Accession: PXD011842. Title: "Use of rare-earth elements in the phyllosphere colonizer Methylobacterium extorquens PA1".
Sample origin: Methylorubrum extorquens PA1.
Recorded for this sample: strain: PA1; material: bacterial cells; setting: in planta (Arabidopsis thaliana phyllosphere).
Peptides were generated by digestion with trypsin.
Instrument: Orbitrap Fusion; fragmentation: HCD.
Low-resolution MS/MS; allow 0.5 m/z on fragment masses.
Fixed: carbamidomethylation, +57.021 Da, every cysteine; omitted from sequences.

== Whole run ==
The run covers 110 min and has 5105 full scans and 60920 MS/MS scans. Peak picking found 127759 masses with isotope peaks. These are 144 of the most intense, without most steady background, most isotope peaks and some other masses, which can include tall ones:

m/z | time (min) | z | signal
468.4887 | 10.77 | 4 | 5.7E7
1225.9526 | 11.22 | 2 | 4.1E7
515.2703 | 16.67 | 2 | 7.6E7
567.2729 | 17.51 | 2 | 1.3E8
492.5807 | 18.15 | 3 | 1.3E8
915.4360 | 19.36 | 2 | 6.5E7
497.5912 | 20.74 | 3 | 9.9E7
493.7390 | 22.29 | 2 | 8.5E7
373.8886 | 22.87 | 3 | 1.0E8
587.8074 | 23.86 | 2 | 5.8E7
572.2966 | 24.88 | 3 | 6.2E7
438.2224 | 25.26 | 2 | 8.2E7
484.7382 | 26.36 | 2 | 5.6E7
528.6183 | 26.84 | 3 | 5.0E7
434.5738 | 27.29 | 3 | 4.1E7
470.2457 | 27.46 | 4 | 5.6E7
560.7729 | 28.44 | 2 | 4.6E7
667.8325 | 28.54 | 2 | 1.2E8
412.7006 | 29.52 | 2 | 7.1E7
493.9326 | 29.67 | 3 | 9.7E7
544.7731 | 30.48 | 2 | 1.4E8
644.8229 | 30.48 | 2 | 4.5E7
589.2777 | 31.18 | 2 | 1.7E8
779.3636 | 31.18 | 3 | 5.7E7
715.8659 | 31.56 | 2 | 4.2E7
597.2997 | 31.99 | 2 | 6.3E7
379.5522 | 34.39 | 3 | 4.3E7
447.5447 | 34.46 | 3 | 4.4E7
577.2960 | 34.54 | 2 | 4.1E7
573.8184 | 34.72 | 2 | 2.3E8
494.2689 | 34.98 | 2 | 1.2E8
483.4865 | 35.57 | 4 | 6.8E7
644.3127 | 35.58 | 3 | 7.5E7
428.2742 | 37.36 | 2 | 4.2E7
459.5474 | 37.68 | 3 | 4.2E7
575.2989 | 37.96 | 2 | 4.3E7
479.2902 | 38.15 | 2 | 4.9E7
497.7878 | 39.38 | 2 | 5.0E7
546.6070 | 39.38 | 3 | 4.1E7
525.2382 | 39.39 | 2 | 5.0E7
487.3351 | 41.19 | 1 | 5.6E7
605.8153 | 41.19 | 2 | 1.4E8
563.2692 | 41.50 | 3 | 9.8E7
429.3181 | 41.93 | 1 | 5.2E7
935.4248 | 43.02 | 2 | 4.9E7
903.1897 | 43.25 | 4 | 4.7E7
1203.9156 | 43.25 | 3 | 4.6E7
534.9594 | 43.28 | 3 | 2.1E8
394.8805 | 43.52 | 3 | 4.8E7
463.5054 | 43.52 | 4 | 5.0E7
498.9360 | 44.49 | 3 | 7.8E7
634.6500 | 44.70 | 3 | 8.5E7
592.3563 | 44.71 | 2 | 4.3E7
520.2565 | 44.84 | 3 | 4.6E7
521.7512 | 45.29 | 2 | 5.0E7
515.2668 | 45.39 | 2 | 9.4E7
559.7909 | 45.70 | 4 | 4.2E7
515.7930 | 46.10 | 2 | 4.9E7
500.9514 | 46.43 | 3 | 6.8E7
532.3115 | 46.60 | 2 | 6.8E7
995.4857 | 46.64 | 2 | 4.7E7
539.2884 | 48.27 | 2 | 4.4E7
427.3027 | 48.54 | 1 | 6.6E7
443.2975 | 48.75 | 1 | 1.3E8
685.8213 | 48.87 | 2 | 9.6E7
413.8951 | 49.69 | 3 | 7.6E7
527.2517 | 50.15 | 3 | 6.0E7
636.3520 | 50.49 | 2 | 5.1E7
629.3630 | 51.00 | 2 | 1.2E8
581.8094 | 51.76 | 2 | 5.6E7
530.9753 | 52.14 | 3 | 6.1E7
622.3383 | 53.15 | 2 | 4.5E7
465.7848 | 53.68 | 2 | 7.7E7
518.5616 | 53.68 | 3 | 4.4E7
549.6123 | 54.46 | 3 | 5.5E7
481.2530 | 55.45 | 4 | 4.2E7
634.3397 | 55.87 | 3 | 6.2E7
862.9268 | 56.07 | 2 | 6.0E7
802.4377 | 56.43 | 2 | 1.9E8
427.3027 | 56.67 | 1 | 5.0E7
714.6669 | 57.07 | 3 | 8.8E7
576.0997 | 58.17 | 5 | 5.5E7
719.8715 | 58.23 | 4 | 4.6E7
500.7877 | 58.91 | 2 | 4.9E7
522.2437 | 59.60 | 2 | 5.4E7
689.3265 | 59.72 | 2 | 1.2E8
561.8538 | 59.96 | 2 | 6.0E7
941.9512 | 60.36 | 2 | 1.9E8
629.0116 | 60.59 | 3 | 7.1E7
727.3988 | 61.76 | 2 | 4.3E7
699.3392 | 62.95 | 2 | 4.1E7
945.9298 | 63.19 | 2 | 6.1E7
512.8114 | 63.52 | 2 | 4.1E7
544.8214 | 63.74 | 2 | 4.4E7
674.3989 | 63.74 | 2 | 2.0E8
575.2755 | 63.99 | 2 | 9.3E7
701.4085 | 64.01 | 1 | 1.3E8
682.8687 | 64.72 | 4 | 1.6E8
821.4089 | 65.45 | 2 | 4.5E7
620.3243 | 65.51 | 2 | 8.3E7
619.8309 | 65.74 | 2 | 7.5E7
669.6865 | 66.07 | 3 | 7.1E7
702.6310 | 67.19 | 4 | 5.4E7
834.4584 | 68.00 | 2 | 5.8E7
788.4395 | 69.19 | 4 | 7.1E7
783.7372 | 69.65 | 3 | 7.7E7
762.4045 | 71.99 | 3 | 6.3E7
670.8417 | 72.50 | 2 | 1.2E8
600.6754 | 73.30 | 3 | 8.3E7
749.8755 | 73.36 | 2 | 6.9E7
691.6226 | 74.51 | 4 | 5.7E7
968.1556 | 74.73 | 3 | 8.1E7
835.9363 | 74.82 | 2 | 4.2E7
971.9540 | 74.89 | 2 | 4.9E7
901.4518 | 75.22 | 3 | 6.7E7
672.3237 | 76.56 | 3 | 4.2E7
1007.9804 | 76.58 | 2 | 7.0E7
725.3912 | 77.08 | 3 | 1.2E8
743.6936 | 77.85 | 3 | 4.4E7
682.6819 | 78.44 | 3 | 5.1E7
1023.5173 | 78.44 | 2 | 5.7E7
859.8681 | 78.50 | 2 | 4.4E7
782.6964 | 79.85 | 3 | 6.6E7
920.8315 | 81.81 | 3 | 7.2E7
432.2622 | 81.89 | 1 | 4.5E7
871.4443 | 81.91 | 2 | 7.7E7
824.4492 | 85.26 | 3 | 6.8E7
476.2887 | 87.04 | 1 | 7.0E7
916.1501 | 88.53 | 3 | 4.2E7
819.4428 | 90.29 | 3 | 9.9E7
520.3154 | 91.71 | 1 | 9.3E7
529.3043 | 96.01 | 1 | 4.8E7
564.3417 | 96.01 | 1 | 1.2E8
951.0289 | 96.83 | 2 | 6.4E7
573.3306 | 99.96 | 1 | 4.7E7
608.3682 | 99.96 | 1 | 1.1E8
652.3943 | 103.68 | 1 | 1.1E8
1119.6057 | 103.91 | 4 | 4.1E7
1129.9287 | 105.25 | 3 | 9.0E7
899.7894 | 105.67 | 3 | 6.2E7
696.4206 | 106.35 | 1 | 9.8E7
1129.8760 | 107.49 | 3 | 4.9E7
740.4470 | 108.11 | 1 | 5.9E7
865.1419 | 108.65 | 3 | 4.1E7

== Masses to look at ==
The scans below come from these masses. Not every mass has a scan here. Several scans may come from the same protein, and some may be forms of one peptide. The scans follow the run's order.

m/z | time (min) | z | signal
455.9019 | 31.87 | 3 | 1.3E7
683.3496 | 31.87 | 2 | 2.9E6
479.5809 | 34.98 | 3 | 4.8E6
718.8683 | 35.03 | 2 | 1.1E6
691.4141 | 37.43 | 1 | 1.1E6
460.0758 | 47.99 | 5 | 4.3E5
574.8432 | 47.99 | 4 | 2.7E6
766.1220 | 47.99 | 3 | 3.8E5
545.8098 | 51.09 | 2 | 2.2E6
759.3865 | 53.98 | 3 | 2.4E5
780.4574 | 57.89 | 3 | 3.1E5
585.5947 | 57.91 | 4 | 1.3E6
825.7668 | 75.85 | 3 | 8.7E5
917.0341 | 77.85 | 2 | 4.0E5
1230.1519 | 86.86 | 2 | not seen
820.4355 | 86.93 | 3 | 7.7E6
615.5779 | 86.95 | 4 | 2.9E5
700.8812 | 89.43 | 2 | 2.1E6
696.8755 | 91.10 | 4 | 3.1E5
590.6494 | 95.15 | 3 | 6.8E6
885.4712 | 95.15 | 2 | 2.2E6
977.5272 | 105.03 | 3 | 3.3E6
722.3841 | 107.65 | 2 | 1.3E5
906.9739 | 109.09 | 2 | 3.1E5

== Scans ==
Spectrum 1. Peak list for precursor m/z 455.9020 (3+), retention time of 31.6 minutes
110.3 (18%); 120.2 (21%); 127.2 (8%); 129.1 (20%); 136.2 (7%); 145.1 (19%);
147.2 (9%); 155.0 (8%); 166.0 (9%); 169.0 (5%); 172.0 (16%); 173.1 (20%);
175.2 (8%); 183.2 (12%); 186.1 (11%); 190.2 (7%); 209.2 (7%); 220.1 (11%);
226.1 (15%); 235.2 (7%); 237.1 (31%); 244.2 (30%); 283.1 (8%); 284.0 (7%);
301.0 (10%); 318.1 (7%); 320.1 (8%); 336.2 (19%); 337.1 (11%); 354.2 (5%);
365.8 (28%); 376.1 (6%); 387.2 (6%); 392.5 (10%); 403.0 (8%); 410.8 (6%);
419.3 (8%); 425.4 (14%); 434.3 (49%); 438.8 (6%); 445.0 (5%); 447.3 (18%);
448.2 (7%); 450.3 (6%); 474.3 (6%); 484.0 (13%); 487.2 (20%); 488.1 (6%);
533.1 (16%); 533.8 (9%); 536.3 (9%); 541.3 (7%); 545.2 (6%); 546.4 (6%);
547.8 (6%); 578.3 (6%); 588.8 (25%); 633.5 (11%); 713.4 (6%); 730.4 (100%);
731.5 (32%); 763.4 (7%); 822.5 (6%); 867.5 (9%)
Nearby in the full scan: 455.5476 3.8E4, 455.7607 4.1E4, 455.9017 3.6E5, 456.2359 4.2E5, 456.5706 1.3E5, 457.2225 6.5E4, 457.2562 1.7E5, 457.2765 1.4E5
Fragment ions: y1+ +K = 147.2, y2+ +P = 244.2, y5+ +NFQ = 633.5, y6+ +P = 730.4, y6++ = 365.8, y7+ +H = 867.5, y7++ = 434.3, y8++ +V = 484.0, b2+ +DG = 173.1, b3+ +Q = 301.0, y1-H2O+ = 129.1, y2-H2O+ = 226.1, y3-H2O+ = 354.2, b3-H2O+ = 283.1, a2+ = 145.1, imm. H = 110.3, imm. F = 120.2, y6+ M+1 = 731.5
First choice: DGQVVHPNFQPK
Assignment confidence: firm

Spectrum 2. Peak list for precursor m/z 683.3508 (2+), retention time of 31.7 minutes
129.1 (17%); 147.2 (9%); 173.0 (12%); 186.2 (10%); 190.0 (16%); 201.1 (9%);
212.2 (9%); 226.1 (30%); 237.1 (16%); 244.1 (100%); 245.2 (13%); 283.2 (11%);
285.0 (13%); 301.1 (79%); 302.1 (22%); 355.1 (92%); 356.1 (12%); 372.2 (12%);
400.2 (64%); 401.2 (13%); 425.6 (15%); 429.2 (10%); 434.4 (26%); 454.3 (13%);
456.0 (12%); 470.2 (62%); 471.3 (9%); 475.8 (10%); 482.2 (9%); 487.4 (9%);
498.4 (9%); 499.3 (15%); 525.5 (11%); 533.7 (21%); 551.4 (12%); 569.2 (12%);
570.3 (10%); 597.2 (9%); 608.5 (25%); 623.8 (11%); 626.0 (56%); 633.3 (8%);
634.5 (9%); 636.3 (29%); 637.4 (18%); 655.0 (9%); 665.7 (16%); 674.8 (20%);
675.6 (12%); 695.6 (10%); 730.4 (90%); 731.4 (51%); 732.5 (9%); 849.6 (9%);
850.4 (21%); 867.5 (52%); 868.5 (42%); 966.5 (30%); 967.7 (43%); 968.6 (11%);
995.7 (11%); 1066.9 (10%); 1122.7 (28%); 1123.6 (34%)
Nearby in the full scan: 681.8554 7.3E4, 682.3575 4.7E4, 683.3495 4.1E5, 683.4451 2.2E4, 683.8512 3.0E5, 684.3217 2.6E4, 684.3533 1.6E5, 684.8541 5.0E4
Same neutral mass as scan 1, at another charge and at about the same time. Shared peaks include that scan's b2+, b3+, y1+, y2+, y5+, y6+, y7+ and y7++.
Fragment ions: y1+ +K = 147.2, y2+ +P = 244.1, y3+ +Q = 372.2, y5+ +NF = 633.3, y6+ +P = 730.4, y7+ +H = 867.5, y7++ = 434.4, y8+ +V = 966.5, y11++ +GQV = 626.0, b2+ +DG = 173.0, b3+ +Q = 301.1, b4+ +V = 400.2, b5+ +V = 499.3, b6+ +H = 636.3, b10+ = 1122.7, y1-H2O+ = 129.1, y2-H2O+ = 226.1, y7-NH3+ = 850.4, b3-H2O+ = 283.2, b5-NH3+ = 482.2, b4+ M+1 = 401.2, y6+ M+1 = 731.4
First choice: DGQVVHPNFQPK
Assignment confidence: firm

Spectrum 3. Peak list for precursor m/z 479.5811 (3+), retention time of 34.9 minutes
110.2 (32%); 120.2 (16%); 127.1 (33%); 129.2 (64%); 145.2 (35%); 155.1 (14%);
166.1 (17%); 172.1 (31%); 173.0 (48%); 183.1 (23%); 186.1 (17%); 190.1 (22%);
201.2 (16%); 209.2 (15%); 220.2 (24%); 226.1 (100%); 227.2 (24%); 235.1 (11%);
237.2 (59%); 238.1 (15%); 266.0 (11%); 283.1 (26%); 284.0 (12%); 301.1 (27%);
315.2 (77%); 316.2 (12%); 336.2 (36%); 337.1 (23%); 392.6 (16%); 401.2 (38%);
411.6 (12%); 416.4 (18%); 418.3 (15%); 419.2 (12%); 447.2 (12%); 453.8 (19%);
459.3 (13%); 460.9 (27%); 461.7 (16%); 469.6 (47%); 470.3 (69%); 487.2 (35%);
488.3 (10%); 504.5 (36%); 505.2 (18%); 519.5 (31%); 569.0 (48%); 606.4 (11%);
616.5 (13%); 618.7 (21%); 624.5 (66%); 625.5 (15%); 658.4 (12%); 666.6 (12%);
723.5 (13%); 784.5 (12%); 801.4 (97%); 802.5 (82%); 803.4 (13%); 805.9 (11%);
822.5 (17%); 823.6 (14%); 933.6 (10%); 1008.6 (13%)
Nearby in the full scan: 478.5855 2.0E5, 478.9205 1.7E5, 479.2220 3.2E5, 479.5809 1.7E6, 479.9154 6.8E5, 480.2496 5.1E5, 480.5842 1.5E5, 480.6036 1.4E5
Relative to scan 2, the neutral mass is about 71.03 Da heavier. Recurring here: scan 2's b2+ and b3+. Shifted by that mass, divided by the ion's charge: scan 2's y2+ to 315.2 (y3+ here), y6+ to 801.4 (y7+ here), y7++ to 469.6 (y8++ here).
Fragment ions: y3+ +PKA = 315.2, y7+ = 801.4, y7++ = 401.2, y8++ +H = 469.6, y9++ +V = 519.5, y10++ +V = 569.0, b2+ +DG = 173.0, b3+ +Q = 301.1, b2-H2O+ = 155.1, b3-H2O+ = 283.1, a2+ = 145.2, imm. H = 110.2, imm. F = 120.2
First choice: DGQVVHPNFQPKA
Assignment confidence: firm

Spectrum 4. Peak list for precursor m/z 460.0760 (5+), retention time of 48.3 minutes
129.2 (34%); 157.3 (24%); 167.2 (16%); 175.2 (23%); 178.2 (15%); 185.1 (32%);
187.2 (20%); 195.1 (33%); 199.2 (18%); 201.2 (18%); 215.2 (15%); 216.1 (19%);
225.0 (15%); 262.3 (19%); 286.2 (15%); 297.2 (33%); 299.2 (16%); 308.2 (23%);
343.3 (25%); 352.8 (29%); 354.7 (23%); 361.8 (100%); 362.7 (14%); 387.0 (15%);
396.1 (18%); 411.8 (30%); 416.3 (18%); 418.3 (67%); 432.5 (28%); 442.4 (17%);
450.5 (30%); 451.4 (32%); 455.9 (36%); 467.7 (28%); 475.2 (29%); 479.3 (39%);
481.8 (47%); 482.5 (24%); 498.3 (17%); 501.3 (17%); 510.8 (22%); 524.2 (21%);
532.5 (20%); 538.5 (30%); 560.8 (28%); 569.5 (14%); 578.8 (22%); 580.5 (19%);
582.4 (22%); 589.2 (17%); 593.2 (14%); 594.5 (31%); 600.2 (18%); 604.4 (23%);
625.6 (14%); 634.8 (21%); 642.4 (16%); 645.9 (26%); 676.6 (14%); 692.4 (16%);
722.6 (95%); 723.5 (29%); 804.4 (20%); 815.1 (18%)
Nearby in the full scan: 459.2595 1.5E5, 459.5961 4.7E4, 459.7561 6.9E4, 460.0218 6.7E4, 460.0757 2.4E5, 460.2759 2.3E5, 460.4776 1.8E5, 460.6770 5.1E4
Fragment ions: y7+ = 722.6, y7++ = 361.8, y8++ +I = 418.3, y11++ +TAL = 560.8, b2+ +GH = 195.1, b3+ +I = 308.2, b8++ = 432.5, b9++ +V = 481.8, b10++ +I = 538.5, b11++ +T = 589.2, y1-H2O+ = 129.2, y3-H2O+ = 297.2, y7+ M+1 = 723.5
First choice: GHIAKQDIVITTALIPGRPAPK
Assignment confidence: firm

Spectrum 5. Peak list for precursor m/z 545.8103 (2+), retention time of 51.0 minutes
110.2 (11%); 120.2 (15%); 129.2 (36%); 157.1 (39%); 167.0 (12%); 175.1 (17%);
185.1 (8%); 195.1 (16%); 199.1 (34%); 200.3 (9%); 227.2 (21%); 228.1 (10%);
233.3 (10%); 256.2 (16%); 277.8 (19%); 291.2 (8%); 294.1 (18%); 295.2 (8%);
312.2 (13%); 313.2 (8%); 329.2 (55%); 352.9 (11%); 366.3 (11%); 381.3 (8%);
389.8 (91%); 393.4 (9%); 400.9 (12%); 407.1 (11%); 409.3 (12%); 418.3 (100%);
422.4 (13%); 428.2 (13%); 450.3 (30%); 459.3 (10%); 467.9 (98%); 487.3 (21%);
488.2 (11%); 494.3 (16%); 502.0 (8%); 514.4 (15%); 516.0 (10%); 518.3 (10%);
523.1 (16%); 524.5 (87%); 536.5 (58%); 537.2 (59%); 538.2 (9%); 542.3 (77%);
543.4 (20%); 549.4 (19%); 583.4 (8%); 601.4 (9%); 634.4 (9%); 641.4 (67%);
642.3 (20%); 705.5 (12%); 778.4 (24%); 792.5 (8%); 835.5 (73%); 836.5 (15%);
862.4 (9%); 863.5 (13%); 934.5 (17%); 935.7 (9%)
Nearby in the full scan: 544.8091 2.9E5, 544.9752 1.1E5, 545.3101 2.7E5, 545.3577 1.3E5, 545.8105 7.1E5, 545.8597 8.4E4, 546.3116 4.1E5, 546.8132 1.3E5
Fragment ions: y1+ +R = 175.1, y3+ +PG = 329.2, y4+ +V = 428.2, y5+ +N = 542.3, y6+ +V = 641.4, y7+ +H = 778.4, y7++ = 389.8, y8+ +G = 835.5, y8++ = 418.3, y9+ +V = 934.5, y9++ = 467.9, b1+ +(+43.01)-I = 157.1, b2+ +V = 256.2, b3+ +G = 313.2, b4+ +H = 450.3, b5+ +V = 549.4, y3-NH3+ = 312.2, a1+ = 129.2, a4+ = 422.4, precursor-H2O++ = 537.2, imm. H = 110.2, y5+ M+1 = 543.4, y6+ M+1 = 642.3, y8+ M+1 = 836.5, y9+ M+1 = 935.7
First choice: (+43.01)-IVGHVNVPGR
Assignment confidence: good

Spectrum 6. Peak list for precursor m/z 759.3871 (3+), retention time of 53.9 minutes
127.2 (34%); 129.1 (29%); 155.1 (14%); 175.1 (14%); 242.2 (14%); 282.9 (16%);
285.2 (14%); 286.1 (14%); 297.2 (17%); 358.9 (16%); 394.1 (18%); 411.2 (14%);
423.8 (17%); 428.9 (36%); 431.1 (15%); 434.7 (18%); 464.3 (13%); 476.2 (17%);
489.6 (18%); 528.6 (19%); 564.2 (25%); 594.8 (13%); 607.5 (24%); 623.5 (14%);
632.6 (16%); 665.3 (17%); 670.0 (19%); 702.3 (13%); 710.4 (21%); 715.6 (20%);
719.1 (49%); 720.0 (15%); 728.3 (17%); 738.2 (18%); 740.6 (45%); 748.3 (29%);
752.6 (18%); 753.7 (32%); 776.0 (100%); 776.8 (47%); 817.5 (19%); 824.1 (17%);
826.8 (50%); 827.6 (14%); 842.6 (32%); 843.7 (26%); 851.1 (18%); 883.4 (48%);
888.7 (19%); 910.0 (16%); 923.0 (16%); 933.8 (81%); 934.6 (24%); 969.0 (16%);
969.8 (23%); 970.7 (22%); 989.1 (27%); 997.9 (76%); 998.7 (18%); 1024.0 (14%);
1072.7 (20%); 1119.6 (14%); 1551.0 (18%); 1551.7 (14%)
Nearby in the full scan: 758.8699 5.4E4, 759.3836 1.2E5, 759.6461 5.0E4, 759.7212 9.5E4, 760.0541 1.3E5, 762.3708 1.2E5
Fragment ions: y1+ +R = 175.1, y8+ = 842.6, y15+ = 1551.0, y15++ = 776.0, y16++ +T = 826.8, y17++ +L = 883.4, y18++ +T = 933.8, y19++ +A = 969.0, y20++ +G = 997.9, y22+++ +PQ = 740.6, b2+ +GP = 155.1, b3+ +Q = 282.9, b5+ +GA = 411.2, b11++ = 476.2, y7-NH3+ = 728.3, y16-H2O++ = 817.5, b5-NH3+ = 394.1, a2+ = 127.2, precursor-H2O+++ = 753.7
First choice: GPQGATLTPAGAHFQPAADELAR
Assignment confidence: firm

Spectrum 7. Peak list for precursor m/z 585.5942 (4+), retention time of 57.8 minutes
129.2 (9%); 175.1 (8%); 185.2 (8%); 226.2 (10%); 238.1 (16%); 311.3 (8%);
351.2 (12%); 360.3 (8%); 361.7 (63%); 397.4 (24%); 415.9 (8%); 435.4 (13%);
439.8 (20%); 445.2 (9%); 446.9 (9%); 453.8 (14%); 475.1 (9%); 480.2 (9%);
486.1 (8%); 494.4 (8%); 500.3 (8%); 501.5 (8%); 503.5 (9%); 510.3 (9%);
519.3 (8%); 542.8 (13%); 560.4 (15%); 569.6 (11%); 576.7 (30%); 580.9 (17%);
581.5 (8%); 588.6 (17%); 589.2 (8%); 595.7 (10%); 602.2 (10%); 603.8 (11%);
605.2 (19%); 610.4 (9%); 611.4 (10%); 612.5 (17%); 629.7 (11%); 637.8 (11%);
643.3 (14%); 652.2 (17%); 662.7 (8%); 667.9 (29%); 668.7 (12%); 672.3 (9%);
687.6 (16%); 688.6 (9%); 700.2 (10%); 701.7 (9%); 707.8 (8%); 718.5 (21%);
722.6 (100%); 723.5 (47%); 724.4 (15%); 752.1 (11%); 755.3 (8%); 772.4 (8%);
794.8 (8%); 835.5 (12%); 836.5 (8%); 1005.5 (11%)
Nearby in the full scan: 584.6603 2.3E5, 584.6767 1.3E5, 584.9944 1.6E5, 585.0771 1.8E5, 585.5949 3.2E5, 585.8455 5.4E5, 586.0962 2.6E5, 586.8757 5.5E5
Compared with scan 4, this peptide measures about 43.00 Da heavier. Recurring here: scan 4's y7+ and y7++. Shifted by that mass, divided by the ion's charge: scan 4's b2+ to 238.1, b3+ to 351.2, b8++ to 453.8, b9++ to 503.5, b11++ to 610.4.
Fragment ions: y7+ = 722.6, y7++ = 361.7, y8+ +I = 835.5, y9++ +L = 475.1, y12++ +TTA = 611.4, y13++ +I = 667.9, y20+++ = 701.7, b2+ +(+43.01)-GH = 238.1, b3+ +I = 351.2, b7++ = 397.4, b8++ +I = 453.8, b9+ +V = 1005.5, b9++ = 503.5, b11++ +IT = 610.4, y1-H2O+ = 129.2, y2-H2O+ = 226.2, b13-H2O++ = 687.6, y7+ M+1 = 723.5, y8+ M+1 = 836.5
First choice: (+43.01)-GHIAKQDIVITTALIPGRPAPK
Assignment confidence: good

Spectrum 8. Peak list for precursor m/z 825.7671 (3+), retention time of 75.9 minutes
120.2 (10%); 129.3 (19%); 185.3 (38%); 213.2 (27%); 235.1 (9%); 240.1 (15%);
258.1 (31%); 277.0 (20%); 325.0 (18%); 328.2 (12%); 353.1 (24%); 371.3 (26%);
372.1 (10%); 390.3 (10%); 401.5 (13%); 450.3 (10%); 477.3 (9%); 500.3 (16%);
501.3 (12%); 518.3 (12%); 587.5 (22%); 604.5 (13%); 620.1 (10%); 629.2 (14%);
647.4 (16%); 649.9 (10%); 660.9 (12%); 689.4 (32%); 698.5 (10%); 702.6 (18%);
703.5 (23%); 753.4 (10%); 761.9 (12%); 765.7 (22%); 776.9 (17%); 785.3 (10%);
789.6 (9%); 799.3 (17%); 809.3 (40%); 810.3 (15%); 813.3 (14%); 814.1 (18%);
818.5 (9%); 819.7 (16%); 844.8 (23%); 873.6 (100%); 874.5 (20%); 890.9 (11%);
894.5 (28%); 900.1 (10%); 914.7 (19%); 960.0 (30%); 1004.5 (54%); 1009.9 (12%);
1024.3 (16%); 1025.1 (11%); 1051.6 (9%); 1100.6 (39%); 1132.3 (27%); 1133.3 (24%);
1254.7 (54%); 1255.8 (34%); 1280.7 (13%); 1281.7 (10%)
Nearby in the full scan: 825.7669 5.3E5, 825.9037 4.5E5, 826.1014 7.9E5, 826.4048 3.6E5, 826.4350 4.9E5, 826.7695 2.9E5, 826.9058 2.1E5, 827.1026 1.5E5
Fragment ions: y5+ = 587.5, y6+ +D = 702.6, y7++ +V = 401.5, y8+ +L = 914.7, y10+ +SV = 1100.6, y12+ +PG = 1254.7, y14++ +M(+15.99)K = 765.7, y15++ +S = 809.3, y16++ +A = 844.8, y18++ +MV = 960.0, y19++ +E = 1024.3, y21++ +SE = 1132.3, b2+ +LV = 213.2, b6+ = 689.4, a2+ = 185.3, y12+ M+1 = 1255.8
First choice: LVSEEMVASM(+15.99)KPGSVLVDLAVER
Assignment confidence: firm

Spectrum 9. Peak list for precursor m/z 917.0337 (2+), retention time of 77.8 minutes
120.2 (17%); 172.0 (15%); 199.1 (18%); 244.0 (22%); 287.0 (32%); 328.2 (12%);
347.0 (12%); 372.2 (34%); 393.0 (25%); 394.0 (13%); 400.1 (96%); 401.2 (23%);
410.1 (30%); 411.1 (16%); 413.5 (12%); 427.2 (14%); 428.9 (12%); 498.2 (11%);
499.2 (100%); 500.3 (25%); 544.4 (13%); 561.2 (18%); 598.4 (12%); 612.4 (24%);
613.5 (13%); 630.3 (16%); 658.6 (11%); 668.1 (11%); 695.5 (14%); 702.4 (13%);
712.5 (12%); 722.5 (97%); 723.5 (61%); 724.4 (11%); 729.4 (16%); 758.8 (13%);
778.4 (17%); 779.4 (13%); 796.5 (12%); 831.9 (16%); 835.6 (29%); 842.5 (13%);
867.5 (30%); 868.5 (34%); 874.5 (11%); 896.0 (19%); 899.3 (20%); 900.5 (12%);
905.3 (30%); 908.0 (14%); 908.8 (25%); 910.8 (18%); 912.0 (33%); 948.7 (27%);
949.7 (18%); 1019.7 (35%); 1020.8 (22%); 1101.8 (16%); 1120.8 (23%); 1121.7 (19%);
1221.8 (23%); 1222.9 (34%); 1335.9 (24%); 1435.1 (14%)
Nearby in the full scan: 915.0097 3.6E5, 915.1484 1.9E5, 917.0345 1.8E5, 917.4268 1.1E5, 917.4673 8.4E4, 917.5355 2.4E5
Compared with scan 7, the neutral mass is about 506.29 Da lighter. Shared peaks include that scan's y7+, y8+ and y13++. Shifted by that mass: scan 7's b9+ to 499.2 (b4+ here).
Fragment ions: y7+ = 722.5, y8+ +I = 835.6, y9+ +L = 948.7, y10+ +A = 1019.7, y11+ +T = 1120.8, y11++ = 561.2, y12+ +T = 1221.8, y13++ +I = 668.1, b1+ +(+43.01)-Q = 172.0, b2+ +D = 287.0, b3+ +I = 400.1, b4+ +V = 499.2, b5+ +I = 612.4, b7-H2O+ = 796.5, b8-H2O+ = 867.5, b8-NH3+ = 868.5, a3+ = 372.2, precursor-H2O++ = 908.0, b3+ M+1 = 401.2, b4+ M+1 = 500.3, b5+ M+1 = 613.5, y9+ M+1 = 949.7, y10+ M+1 = 1020.8, y11+ M+1 = 1121.7
First choice: (+43.01)-QDIVITTALIPGRPAPK
Assignment confidence: good

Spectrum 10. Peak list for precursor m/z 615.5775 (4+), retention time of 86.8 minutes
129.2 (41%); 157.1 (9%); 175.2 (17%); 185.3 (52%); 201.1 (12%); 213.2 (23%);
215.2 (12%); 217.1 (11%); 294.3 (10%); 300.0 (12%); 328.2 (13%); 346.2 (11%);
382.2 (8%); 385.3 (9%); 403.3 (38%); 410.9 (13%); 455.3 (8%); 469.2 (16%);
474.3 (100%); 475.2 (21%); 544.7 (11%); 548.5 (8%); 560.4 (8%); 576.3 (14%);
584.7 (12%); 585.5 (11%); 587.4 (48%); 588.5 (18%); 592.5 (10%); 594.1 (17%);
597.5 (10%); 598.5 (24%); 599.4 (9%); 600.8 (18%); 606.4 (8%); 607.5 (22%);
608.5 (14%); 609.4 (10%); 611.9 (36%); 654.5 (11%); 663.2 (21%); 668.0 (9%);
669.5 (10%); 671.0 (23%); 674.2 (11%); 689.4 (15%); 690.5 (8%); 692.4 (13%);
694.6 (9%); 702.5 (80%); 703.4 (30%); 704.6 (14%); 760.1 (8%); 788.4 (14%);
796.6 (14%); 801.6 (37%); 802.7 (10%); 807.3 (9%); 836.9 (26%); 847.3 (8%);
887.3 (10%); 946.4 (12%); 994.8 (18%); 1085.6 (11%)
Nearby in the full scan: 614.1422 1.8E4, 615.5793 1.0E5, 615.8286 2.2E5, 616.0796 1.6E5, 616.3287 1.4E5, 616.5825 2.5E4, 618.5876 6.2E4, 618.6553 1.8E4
Against scan 8, this peptide measures about 16.00 Da lighter. Shared peaks include scan 8's b2+, b6+, y5+ and y6+.
Fragment ions: y1+ +R = 175.2, y3+ +VE = 403.3, y4+ +A = 474.3, y5+ +L = 587.4, y5++ = 294.3, y6+ +D = 702.5, y7+ +V = 801.6, b2+ +LV = 213.2, b6+ = 689.4, b7+ +V = 788.4, y1-H2O+ = 157.1, y3-H2O+ = 385.3, a2+ = 185.3, y4+ M+1 = 475.2, y5+ M+1 = 588.5, b6+ M+1 = 690.5, y6+ M+1 = 703.4, y7+ M+1 = 802.7
First choice: LVSEEMVASMKPGSVLVDLAVER
Assignment confidence: firm

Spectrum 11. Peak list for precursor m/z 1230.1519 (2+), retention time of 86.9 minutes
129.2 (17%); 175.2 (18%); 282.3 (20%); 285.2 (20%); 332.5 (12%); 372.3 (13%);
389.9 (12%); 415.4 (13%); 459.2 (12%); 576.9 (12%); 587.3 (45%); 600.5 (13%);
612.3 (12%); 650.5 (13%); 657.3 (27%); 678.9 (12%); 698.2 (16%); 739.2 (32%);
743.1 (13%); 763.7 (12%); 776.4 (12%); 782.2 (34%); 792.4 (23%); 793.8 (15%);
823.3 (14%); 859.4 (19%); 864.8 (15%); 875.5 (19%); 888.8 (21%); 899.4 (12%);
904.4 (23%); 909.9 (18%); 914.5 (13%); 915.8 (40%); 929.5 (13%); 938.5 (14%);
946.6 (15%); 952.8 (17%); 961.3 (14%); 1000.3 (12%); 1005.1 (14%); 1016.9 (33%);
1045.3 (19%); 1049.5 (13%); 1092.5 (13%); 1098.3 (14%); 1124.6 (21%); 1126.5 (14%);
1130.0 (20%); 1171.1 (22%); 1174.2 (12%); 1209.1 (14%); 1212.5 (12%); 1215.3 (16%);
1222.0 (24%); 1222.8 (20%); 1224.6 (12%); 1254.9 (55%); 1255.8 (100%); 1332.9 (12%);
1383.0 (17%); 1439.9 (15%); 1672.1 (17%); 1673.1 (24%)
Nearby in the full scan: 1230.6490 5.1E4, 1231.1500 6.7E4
Against scan 8, this peptide measures about 15.99 Da lighter. Recurring here: scan 8's y5+, y8+ and y12+.
Fragment ions: y1+ +R = 175.2, y5+ = 587.3, y8+ +LVD = 914.5, y12+ = 1254.9, y13+ +K = 1383.0, y16+ +ASM = 1672.1, b8+ = 859.4, b9+ +S = 946.6, b3-H2O+ = 282.3, a10+ = 1049.5
First choice: LVSEEMVASMKPGSVLVDLAVER
Assignment confidence: good

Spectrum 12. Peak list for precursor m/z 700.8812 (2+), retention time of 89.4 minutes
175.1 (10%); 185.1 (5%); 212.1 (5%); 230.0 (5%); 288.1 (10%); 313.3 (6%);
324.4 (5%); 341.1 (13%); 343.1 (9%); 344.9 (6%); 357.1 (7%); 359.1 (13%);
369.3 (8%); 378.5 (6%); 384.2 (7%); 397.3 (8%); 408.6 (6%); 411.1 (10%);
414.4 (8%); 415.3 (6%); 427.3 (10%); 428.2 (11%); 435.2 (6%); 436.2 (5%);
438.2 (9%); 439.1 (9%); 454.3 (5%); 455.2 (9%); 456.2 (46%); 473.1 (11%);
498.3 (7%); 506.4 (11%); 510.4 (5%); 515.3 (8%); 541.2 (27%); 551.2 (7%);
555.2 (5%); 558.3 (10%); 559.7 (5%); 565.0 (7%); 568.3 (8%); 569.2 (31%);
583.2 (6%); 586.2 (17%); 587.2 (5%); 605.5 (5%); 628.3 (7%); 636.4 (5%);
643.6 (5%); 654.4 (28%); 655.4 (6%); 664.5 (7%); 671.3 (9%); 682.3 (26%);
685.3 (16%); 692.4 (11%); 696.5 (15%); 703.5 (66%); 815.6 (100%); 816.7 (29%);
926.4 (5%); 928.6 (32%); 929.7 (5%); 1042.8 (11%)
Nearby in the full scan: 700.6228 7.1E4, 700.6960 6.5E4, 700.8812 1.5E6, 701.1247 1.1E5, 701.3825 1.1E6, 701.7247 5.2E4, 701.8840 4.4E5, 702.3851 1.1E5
Fragment ions: y1+ +R = 175.1, y2+ +L = 288.1, y3+ +F = 435.2, y4+ +A = 506.4, y5+ +V = 605.5, y7+ +LP = 815.6, y8+ +L = 928.6, y9+ +N = 1042.8, b4+ = 359.1, b5+ +N = 473.1, b6+ +L = 586.2, b4-H2O+ = 341.1, b5-H2O+ = 455.2, b5-NH3+ = 456.2, b6-H2O+ = 568.3, b6-NH3+ = 569.2, b7-NH3+ = 682.3, a7+ = 671.3, y7+ M+1 = 816.7, y8+ M+1 = 929.7
First choice: AGDDNLLPVAFLR
Assignment confidence: firm

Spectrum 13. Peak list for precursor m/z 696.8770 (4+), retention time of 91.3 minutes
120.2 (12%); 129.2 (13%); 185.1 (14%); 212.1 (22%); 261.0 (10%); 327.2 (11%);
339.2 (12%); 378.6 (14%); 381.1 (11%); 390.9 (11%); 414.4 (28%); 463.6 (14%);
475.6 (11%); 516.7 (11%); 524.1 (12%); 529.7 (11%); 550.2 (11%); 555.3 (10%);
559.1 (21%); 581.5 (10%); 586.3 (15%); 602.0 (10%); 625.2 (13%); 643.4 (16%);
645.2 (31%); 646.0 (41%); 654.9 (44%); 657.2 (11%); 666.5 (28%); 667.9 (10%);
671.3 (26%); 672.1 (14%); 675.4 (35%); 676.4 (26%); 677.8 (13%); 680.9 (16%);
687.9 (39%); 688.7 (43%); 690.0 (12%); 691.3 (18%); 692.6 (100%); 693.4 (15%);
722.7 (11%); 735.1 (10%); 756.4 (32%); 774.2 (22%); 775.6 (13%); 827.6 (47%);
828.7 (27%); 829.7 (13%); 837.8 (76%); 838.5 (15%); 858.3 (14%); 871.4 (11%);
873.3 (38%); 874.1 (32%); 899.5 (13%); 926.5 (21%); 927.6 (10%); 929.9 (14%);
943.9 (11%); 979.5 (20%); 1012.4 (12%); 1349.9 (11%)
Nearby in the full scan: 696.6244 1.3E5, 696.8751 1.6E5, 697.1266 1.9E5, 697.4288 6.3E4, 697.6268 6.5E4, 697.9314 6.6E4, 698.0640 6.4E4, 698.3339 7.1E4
Fragment ions: no assignments
First choice: not identified

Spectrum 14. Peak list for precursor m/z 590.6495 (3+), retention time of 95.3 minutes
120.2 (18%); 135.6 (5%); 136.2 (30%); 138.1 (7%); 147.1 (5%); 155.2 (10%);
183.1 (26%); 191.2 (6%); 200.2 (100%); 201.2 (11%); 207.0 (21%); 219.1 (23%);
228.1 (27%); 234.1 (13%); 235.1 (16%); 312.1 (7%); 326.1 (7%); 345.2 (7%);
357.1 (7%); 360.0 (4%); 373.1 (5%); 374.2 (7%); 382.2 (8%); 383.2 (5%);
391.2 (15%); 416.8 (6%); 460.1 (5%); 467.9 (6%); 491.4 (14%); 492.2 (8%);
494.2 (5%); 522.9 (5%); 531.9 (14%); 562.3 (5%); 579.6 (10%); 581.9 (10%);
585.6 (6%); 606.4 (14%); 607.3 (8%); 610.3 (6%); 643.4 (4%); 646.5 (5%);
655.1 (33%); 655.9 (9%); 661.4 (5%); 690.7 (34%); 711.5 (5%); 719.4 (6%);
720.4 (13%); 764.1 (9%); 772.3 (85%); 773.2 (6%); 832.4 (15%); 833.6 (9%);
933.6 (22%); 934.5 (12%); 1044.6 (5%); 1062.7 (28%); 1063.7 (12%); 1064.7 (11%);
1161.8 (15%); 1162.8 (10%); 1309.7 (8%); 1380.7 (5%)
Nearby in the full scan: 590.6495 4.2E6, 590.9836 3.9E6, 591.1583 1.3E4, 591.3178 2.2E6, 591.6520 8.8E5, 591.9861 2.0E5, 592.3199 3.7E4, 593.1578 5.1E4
Fragment ions: y1+ +K = 147.1, y2+ +S = 234.1, y4+ +KE = 491.4, y5+ +D = 606.4, y6+ +I = 719.4, y7+ +L = 832.4, y7++ = 416.8, y8+ +T = 933.6, y8+++ = 312.1, y9+ +E = 1062.7, y9++ = 531.9, y10+ +V = 1161.8, y11++ +F = 655.1, y12++ +A = 690.7, y13++ +Y = 772.3, b2+ +NL = 228.1, b3+ +Y = 391.2, y3-H2O+ = 345.2, y9-H2O+ = 1044.6, y9-H2O++ = 522.9, b3-H2O+ = 373.1, b3-NH3+ = 374.2, a2+ = 200.2, imm. F = 120.2, imm. Y = 136.2, y7+ M+1 = 833.6, y8+ M+1 = 934.5, y9+ M+1 = 1063.7, y10+ M+1 = 1162.8
First choice: NLYAFVETLIDKESK
Assignment confidence: firm

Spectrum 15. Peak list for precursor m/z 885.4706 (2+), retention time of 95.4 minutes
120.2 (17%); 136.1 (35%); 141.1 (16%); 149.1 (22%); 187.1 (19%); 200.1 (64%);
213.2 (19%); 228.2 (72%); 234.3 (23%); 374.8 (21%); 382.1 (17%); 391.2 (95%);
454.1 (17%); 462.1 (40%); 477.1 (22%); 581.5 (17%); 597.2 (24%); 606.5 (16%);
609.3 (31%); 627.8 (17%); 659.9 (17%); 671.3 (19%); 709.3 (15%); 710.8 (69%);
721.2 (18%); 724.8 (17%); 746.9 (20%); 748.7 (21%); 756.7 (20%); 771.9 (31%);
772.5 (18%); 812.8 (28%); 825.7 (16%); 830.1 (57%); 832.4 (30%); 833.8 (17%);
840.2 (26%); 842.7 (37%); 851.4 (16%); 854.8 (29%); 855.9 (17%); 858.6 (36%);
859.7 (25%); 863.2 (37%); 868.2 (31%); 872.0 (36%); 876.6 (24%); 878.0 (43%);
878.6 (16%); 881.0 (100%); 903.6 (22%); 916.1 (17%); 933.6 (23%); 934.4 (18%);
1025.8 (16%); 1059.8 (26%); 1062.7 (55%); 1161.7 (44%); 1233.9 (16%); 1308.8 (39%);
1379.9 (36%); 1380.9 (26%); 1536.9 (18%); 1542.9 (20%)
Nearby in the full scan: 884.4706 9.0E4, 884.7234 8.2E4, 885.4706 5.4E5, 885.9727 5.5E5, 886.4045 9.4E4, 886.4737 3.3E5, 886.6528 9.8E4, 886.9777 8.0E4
Same neutral mass as scan 14, in a different charge state and at about the same time. Shared peaks include that scan's b3+, y2+, y5+, y7+, y8+, y9+, y10+ and y13++.
Fragment ions: y2+ +SK = 234.3, y5+ +DKE = 606.5, y7+ +LI = 832.4, y8+ +T = 933.6, y9+ +E = 1062.7, y10+ +V = 1161.7, y11+ +F = 1308.8, y12+ +A = 1379.9, y13+ +Y = 1542.9, y13++ = 771.9, b2+ +NL = 228.2, b3+ +Y = 391.2, b4+ +A = 462.1, b5+ +F = 609.3, b13+ = 1536.9, a2+ = 200.1, y10++ or a5+ = 581.5, precursor-H2O++ = 876.6, imm. F = 120.2, imm. Y = 136.1, y12+ M+1 = 1380.9
First choice: NLYAFVETLIDKESK
Assignment confidence: firm

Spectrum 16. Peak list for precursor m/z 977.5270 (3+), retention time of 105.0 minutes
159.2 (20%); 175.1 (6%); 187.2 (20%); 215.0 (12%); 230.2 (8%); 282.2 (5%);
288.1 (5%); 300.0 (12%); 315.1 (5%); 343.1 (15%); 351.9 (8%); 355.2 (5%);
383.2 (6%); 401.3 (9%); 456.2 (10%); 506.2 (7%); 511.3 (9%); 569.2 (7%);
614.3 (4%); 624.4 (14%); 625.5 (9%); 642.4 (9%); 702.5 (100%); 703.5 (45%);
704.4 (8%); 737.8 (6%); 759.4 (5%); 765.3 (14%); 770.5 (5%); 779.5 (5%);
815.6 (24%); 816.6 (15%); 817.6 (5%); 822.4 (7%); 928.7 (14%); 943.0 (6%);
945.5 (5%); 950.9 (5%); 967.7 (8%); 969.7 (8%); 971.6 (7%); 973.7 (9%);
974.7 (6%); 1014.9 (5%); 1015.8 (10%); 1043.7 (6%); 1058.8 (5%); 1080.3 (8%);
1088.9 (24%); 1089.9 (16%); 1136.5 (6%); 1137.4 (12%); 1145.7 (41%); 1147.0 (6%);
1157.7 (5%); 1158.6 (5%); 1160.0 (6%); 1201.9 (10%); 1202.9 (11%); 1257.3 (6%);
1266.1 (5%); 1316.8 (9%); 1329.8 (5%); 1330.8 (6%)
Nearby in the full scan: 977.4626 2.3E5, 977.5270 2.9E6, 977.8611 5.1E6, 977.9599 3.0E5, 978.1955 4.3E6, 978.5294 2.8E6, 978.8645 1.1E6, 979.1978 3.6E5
Against scan 12, this peptide measures about 1529.81 Da heavier. Recurring here: that scan's y1+, y2+, y4+, y7+ and y8+.
Fragment ions: y1+ +R = 175.1, y2+ +L = 288.1, y4+ +AF = 506.2, y6+ +PV = 702.5, y6++ = 351.9, y7+ +L = 815.6, y8+ +L = 928.7, y10+ +DN = 1157.7, y12+ +GD = 1329.8, y14++ +KA = 765.3, y19++ = 1088.9, y21++ +II = 1201.9, b2+ +SV = 187.2, b4+ +LT = 401.3, b6+ +QI = 642.4, b19++ = 1058.8, b3-H2O+ = 282.2, b4-H2O+ = 383.2, b5-H2O+ = 511.3, b6-H2O+ = 624.4, a2+ = 159.2, precursor-H2O+++ = 971.6, y6+ M+1 = 703.5, y7+ M+1 = 816.6
First choice: SVLTQIIFEQENKAGDDNLLPVAFLR
Assignment confidence: firm

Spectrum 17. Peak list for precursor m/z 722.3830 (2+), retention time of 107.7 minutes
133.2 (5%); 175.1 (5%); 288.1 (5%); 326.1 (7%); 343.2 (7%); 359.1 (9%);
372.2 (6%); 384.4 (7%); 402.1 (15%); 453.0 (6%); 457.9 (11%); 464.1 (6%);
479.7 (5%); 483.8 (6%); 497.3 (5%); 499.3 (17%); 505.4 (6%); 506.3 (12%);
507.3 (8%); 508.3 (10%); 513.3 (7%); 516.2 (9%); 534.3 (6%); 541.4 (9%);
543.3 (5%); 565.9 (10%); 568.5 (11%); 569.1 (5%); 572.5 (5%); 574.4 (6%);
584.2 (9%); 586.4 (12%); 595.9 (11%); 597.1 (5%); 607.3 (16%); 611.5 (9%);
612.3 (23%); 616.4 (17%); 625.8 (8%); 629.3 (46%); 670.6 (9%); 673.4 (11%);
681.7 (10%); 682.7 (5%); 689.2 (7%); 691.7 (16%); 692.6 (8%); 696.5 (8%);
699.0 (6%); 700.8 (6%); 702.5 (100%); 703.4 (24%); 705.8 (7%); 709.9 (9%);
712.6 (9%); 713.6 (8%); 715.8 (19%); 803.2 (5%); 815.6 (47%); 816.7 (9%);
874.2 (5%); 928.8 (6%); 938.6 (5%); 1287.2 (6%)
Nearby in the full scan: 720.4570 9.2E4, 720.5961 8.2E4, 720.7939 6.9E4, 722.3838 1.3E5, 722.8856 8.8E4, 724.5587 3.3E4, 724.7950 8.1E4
Relative to scan 12, this peptide measures about 43.00 Da heavier. The peaks in common include scan 12's y1+, y2+, y4+, y7+ and y8+. Shifted by that mass: that scan's b4+ to 402.1, b5+ to 516.2, b6+ to 629.3.
Fragment ions: y1+ +R = 175.1, y2+ +L = 288.1, y4+ +AF = 506.3, y6+ +PV = 702.5, y7+ +L = 815.6, y8+ +L = 928.8, b4+ = 402.1, b5+ +N = 516.2, b6+ +L = 629.3, b5-NH3+ = 499.3, b6-NH3+ = 612.3, y6+ M+1 = 703.4, y7+ M+1 = 816.7
First choice: (+43.01)-AGDDNLLPVAFLR
Assignment confidence: tentative

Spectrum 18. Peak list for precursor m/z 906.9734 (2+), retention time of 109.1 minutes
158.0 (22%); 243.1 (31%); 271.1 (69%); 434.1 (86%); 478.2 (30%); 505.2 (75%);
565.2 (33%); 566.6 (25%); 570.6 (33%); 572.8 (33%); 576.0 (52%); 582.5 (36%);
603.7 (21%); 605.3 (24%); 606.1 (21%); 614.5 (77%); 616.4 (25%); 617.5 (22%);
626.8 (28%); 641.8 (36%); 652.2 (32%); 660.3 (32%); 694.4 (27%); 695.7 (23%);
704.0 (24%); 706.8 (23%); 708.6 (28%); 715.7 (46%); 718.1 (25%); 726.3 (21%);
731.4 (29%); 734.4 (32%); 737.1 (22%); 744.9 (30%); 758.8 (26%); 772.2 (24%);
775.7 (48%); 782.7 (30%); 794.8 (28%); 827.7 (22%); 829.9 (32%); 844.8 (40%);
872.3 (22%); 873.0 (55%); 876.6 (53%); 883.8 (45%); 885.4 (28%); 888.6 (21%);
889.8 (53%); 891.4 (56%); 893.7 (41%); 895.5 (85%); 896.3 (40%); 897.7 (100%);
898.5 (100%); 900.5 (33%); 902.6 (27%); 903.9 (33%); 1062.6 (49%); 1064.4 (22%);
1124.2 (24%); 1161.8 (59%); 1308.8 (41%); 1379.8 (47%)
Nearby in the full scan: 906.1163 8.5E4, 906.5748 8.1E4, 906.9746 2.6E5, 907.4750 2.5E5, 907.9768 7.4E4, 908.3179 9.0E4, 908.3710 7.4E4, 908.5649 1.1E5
Against scan 14, the neutral mass is about 43.01 Da heavier. The peaks in common include scan 14's y9+, y10+ and y13++. Moved by the same mass: that scan's b2+ to 271.1, b3+ to 434.1.
Fragment ions: y9+ = 1062.6, y10+ +V = 1161.8, y11+ +F = 1308.8, y12+ +A = 1379.8, y13++ +Y = 772.2, b1+ +(+43.01)-N = 158.0, b2+ +L = 271.1, b3+ +Y = 434.1, b4+ +A = 505.2, b5+ +F = 652.2, b12++ = 726.3, b6-NH3+ = 734.4, a2+ = 243.1, precursor-H2O++ = 897.7
First choice: (+43.01)-NLYAFVETLIDKESK
Assignment confidence: good

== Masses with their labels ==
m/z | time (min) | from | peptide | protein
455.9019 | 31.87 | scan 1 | DGQVVHPNFQPK | NAD(P) transhydrogenase subunit alpha part 1 (A0AAX3WBF7)
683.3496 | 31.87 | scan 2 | DGQVVHPNFQPK | NAD(P) transhydrogenase subunit alpha part 1 (A0AAX3WBF7)
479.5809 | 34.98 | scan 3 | DGQVVHPNFQPKA | NAD(P) transhydrogenase subunit alpha part 1 (A0AAX3WBF7)
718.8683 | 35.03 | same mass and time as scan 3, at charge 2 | DGQVVHPNFQPKA | NAD(P) transhydrogenase subunit alpha part 1 (A0AAX3WBF7)
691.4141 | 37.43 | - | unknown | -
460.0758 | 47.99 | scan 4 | GHIAKQDIVITTALIPGRPAPK | NAD(P) transhydrogenase subunit alpha part 1 (A0AAX3WBF7)
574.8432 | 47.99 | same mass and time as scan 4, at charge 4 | GHIAKQDIVITTALIPGRPAPK | NAD(P) transhydrogenase subunit alpha part 1 (A0AAX3WBF7)
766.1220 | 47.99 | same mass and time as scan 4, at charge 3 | GHIAKQDIVITTALIPGRPAPK | NAD(P) transhydrogenase subunit alpha part 1 (A0AAX3WBF7)
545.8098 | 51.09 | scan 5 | (+43.01)-IVGHVNVPGR | NAD(P) transhydrogenase subunit alpha part 1 (A0AAX3WBF7)
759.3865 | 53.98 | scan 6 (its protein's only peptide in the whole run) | GPQGATLTPAGAHFQPAADELAR | LysR family transcriptional regulator (A0AAX3WKE0) (rests on one peptide)
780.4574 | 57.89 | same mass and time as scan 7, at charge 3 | (+43.01)-GHIAKQDIVITTALIPGRPAPK | NAD(P) transhydrogenase subunit alpha part 1 (A0AAX3WBF7)
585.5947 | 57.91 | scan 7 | (+43.01)-GHIAKQDIVITTALIPGRPAPK | NAD(P) transhydrogenase subunit alpha part 1 (A0AAX3WBF7)
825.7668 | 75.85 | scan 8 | LVSEEMVASM(+15.99)KPGSVLVDLAVER | NAD(P) transhydrogenase subunit alpha part 1 (A0AAX3WBF7)
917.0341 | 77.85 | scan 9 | (+43.01)-QDIVITTALIPGRPAPK | NAD(P) transhydrogenase subunit alpha part 1 (A0AAX3WBF7)
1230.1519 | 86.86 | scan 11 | LVSEEMVASMKPGSVLVDLAVER | NAD(P) transhydrogenase subunit alpha part 1 (A0AAX3WBF7)
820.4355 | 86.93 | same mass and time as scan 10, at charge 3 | LVSEEMVASMKPGSVLVDLAVER | NAD(P) transhydrogenase subunit alpha part 1 (A0AAX3WBF7)
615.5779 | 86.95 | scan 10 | LVSEEMVASMKPGSVLVDLAVER | NAD(P) transhydrogenase subunit alpha part 1 (A0AAX3WBF7)
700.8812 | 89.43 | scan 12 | AGDDNLLPVAFLR | phaR
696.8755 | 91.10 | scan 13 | unknown | -
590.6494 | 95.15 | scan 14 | NLYAFVETLIDKESK | NAD(P) transhydrogenase subunit alpha part 1 (A0AAX3WBF7)
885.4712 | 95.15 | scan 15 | NLYAFVETLIDKESK | NAD(P) transhydrogenase subunit alpha part 1 (A0AAX3WBF7)
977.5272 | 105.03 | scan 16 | SVLTQIIFEQENKAGDDNLLPVAFLR | phaR
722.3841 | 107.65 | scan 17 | (+43.01)-AGDDNLLPVAFLR (uncertain) | phaR, if the peptide is right
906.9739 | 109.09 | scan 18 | (+43.01)-NLYAFVETLIDKESK | NAD(P) transhydrogenase subunit alpha part 1 (A0AAX3WBF7)

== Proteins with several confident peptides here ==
- Scans 1, 2, 3, 4, 5, 7, 8, 9, 10, 11, 14, 15 and 18: 7 peptides of NAD(P) transhydrogenase subunit alpha part 1 (KEC54_15500, A0AAX3WBF7, Methylorubrum extorquens). These scans cover residues 248-292, 313-322, 334-348 and 367-379 of its 379 residues.
- Scans 12 and 16: 2 peptides of Polyhydroxyalkanoate synthesis repressor PhaR (phaR, A0A1S1P7K9, Methylorubrum extorquens). These scans cover residues 58-83 of its 203 residues. Scan 17 may belong here too.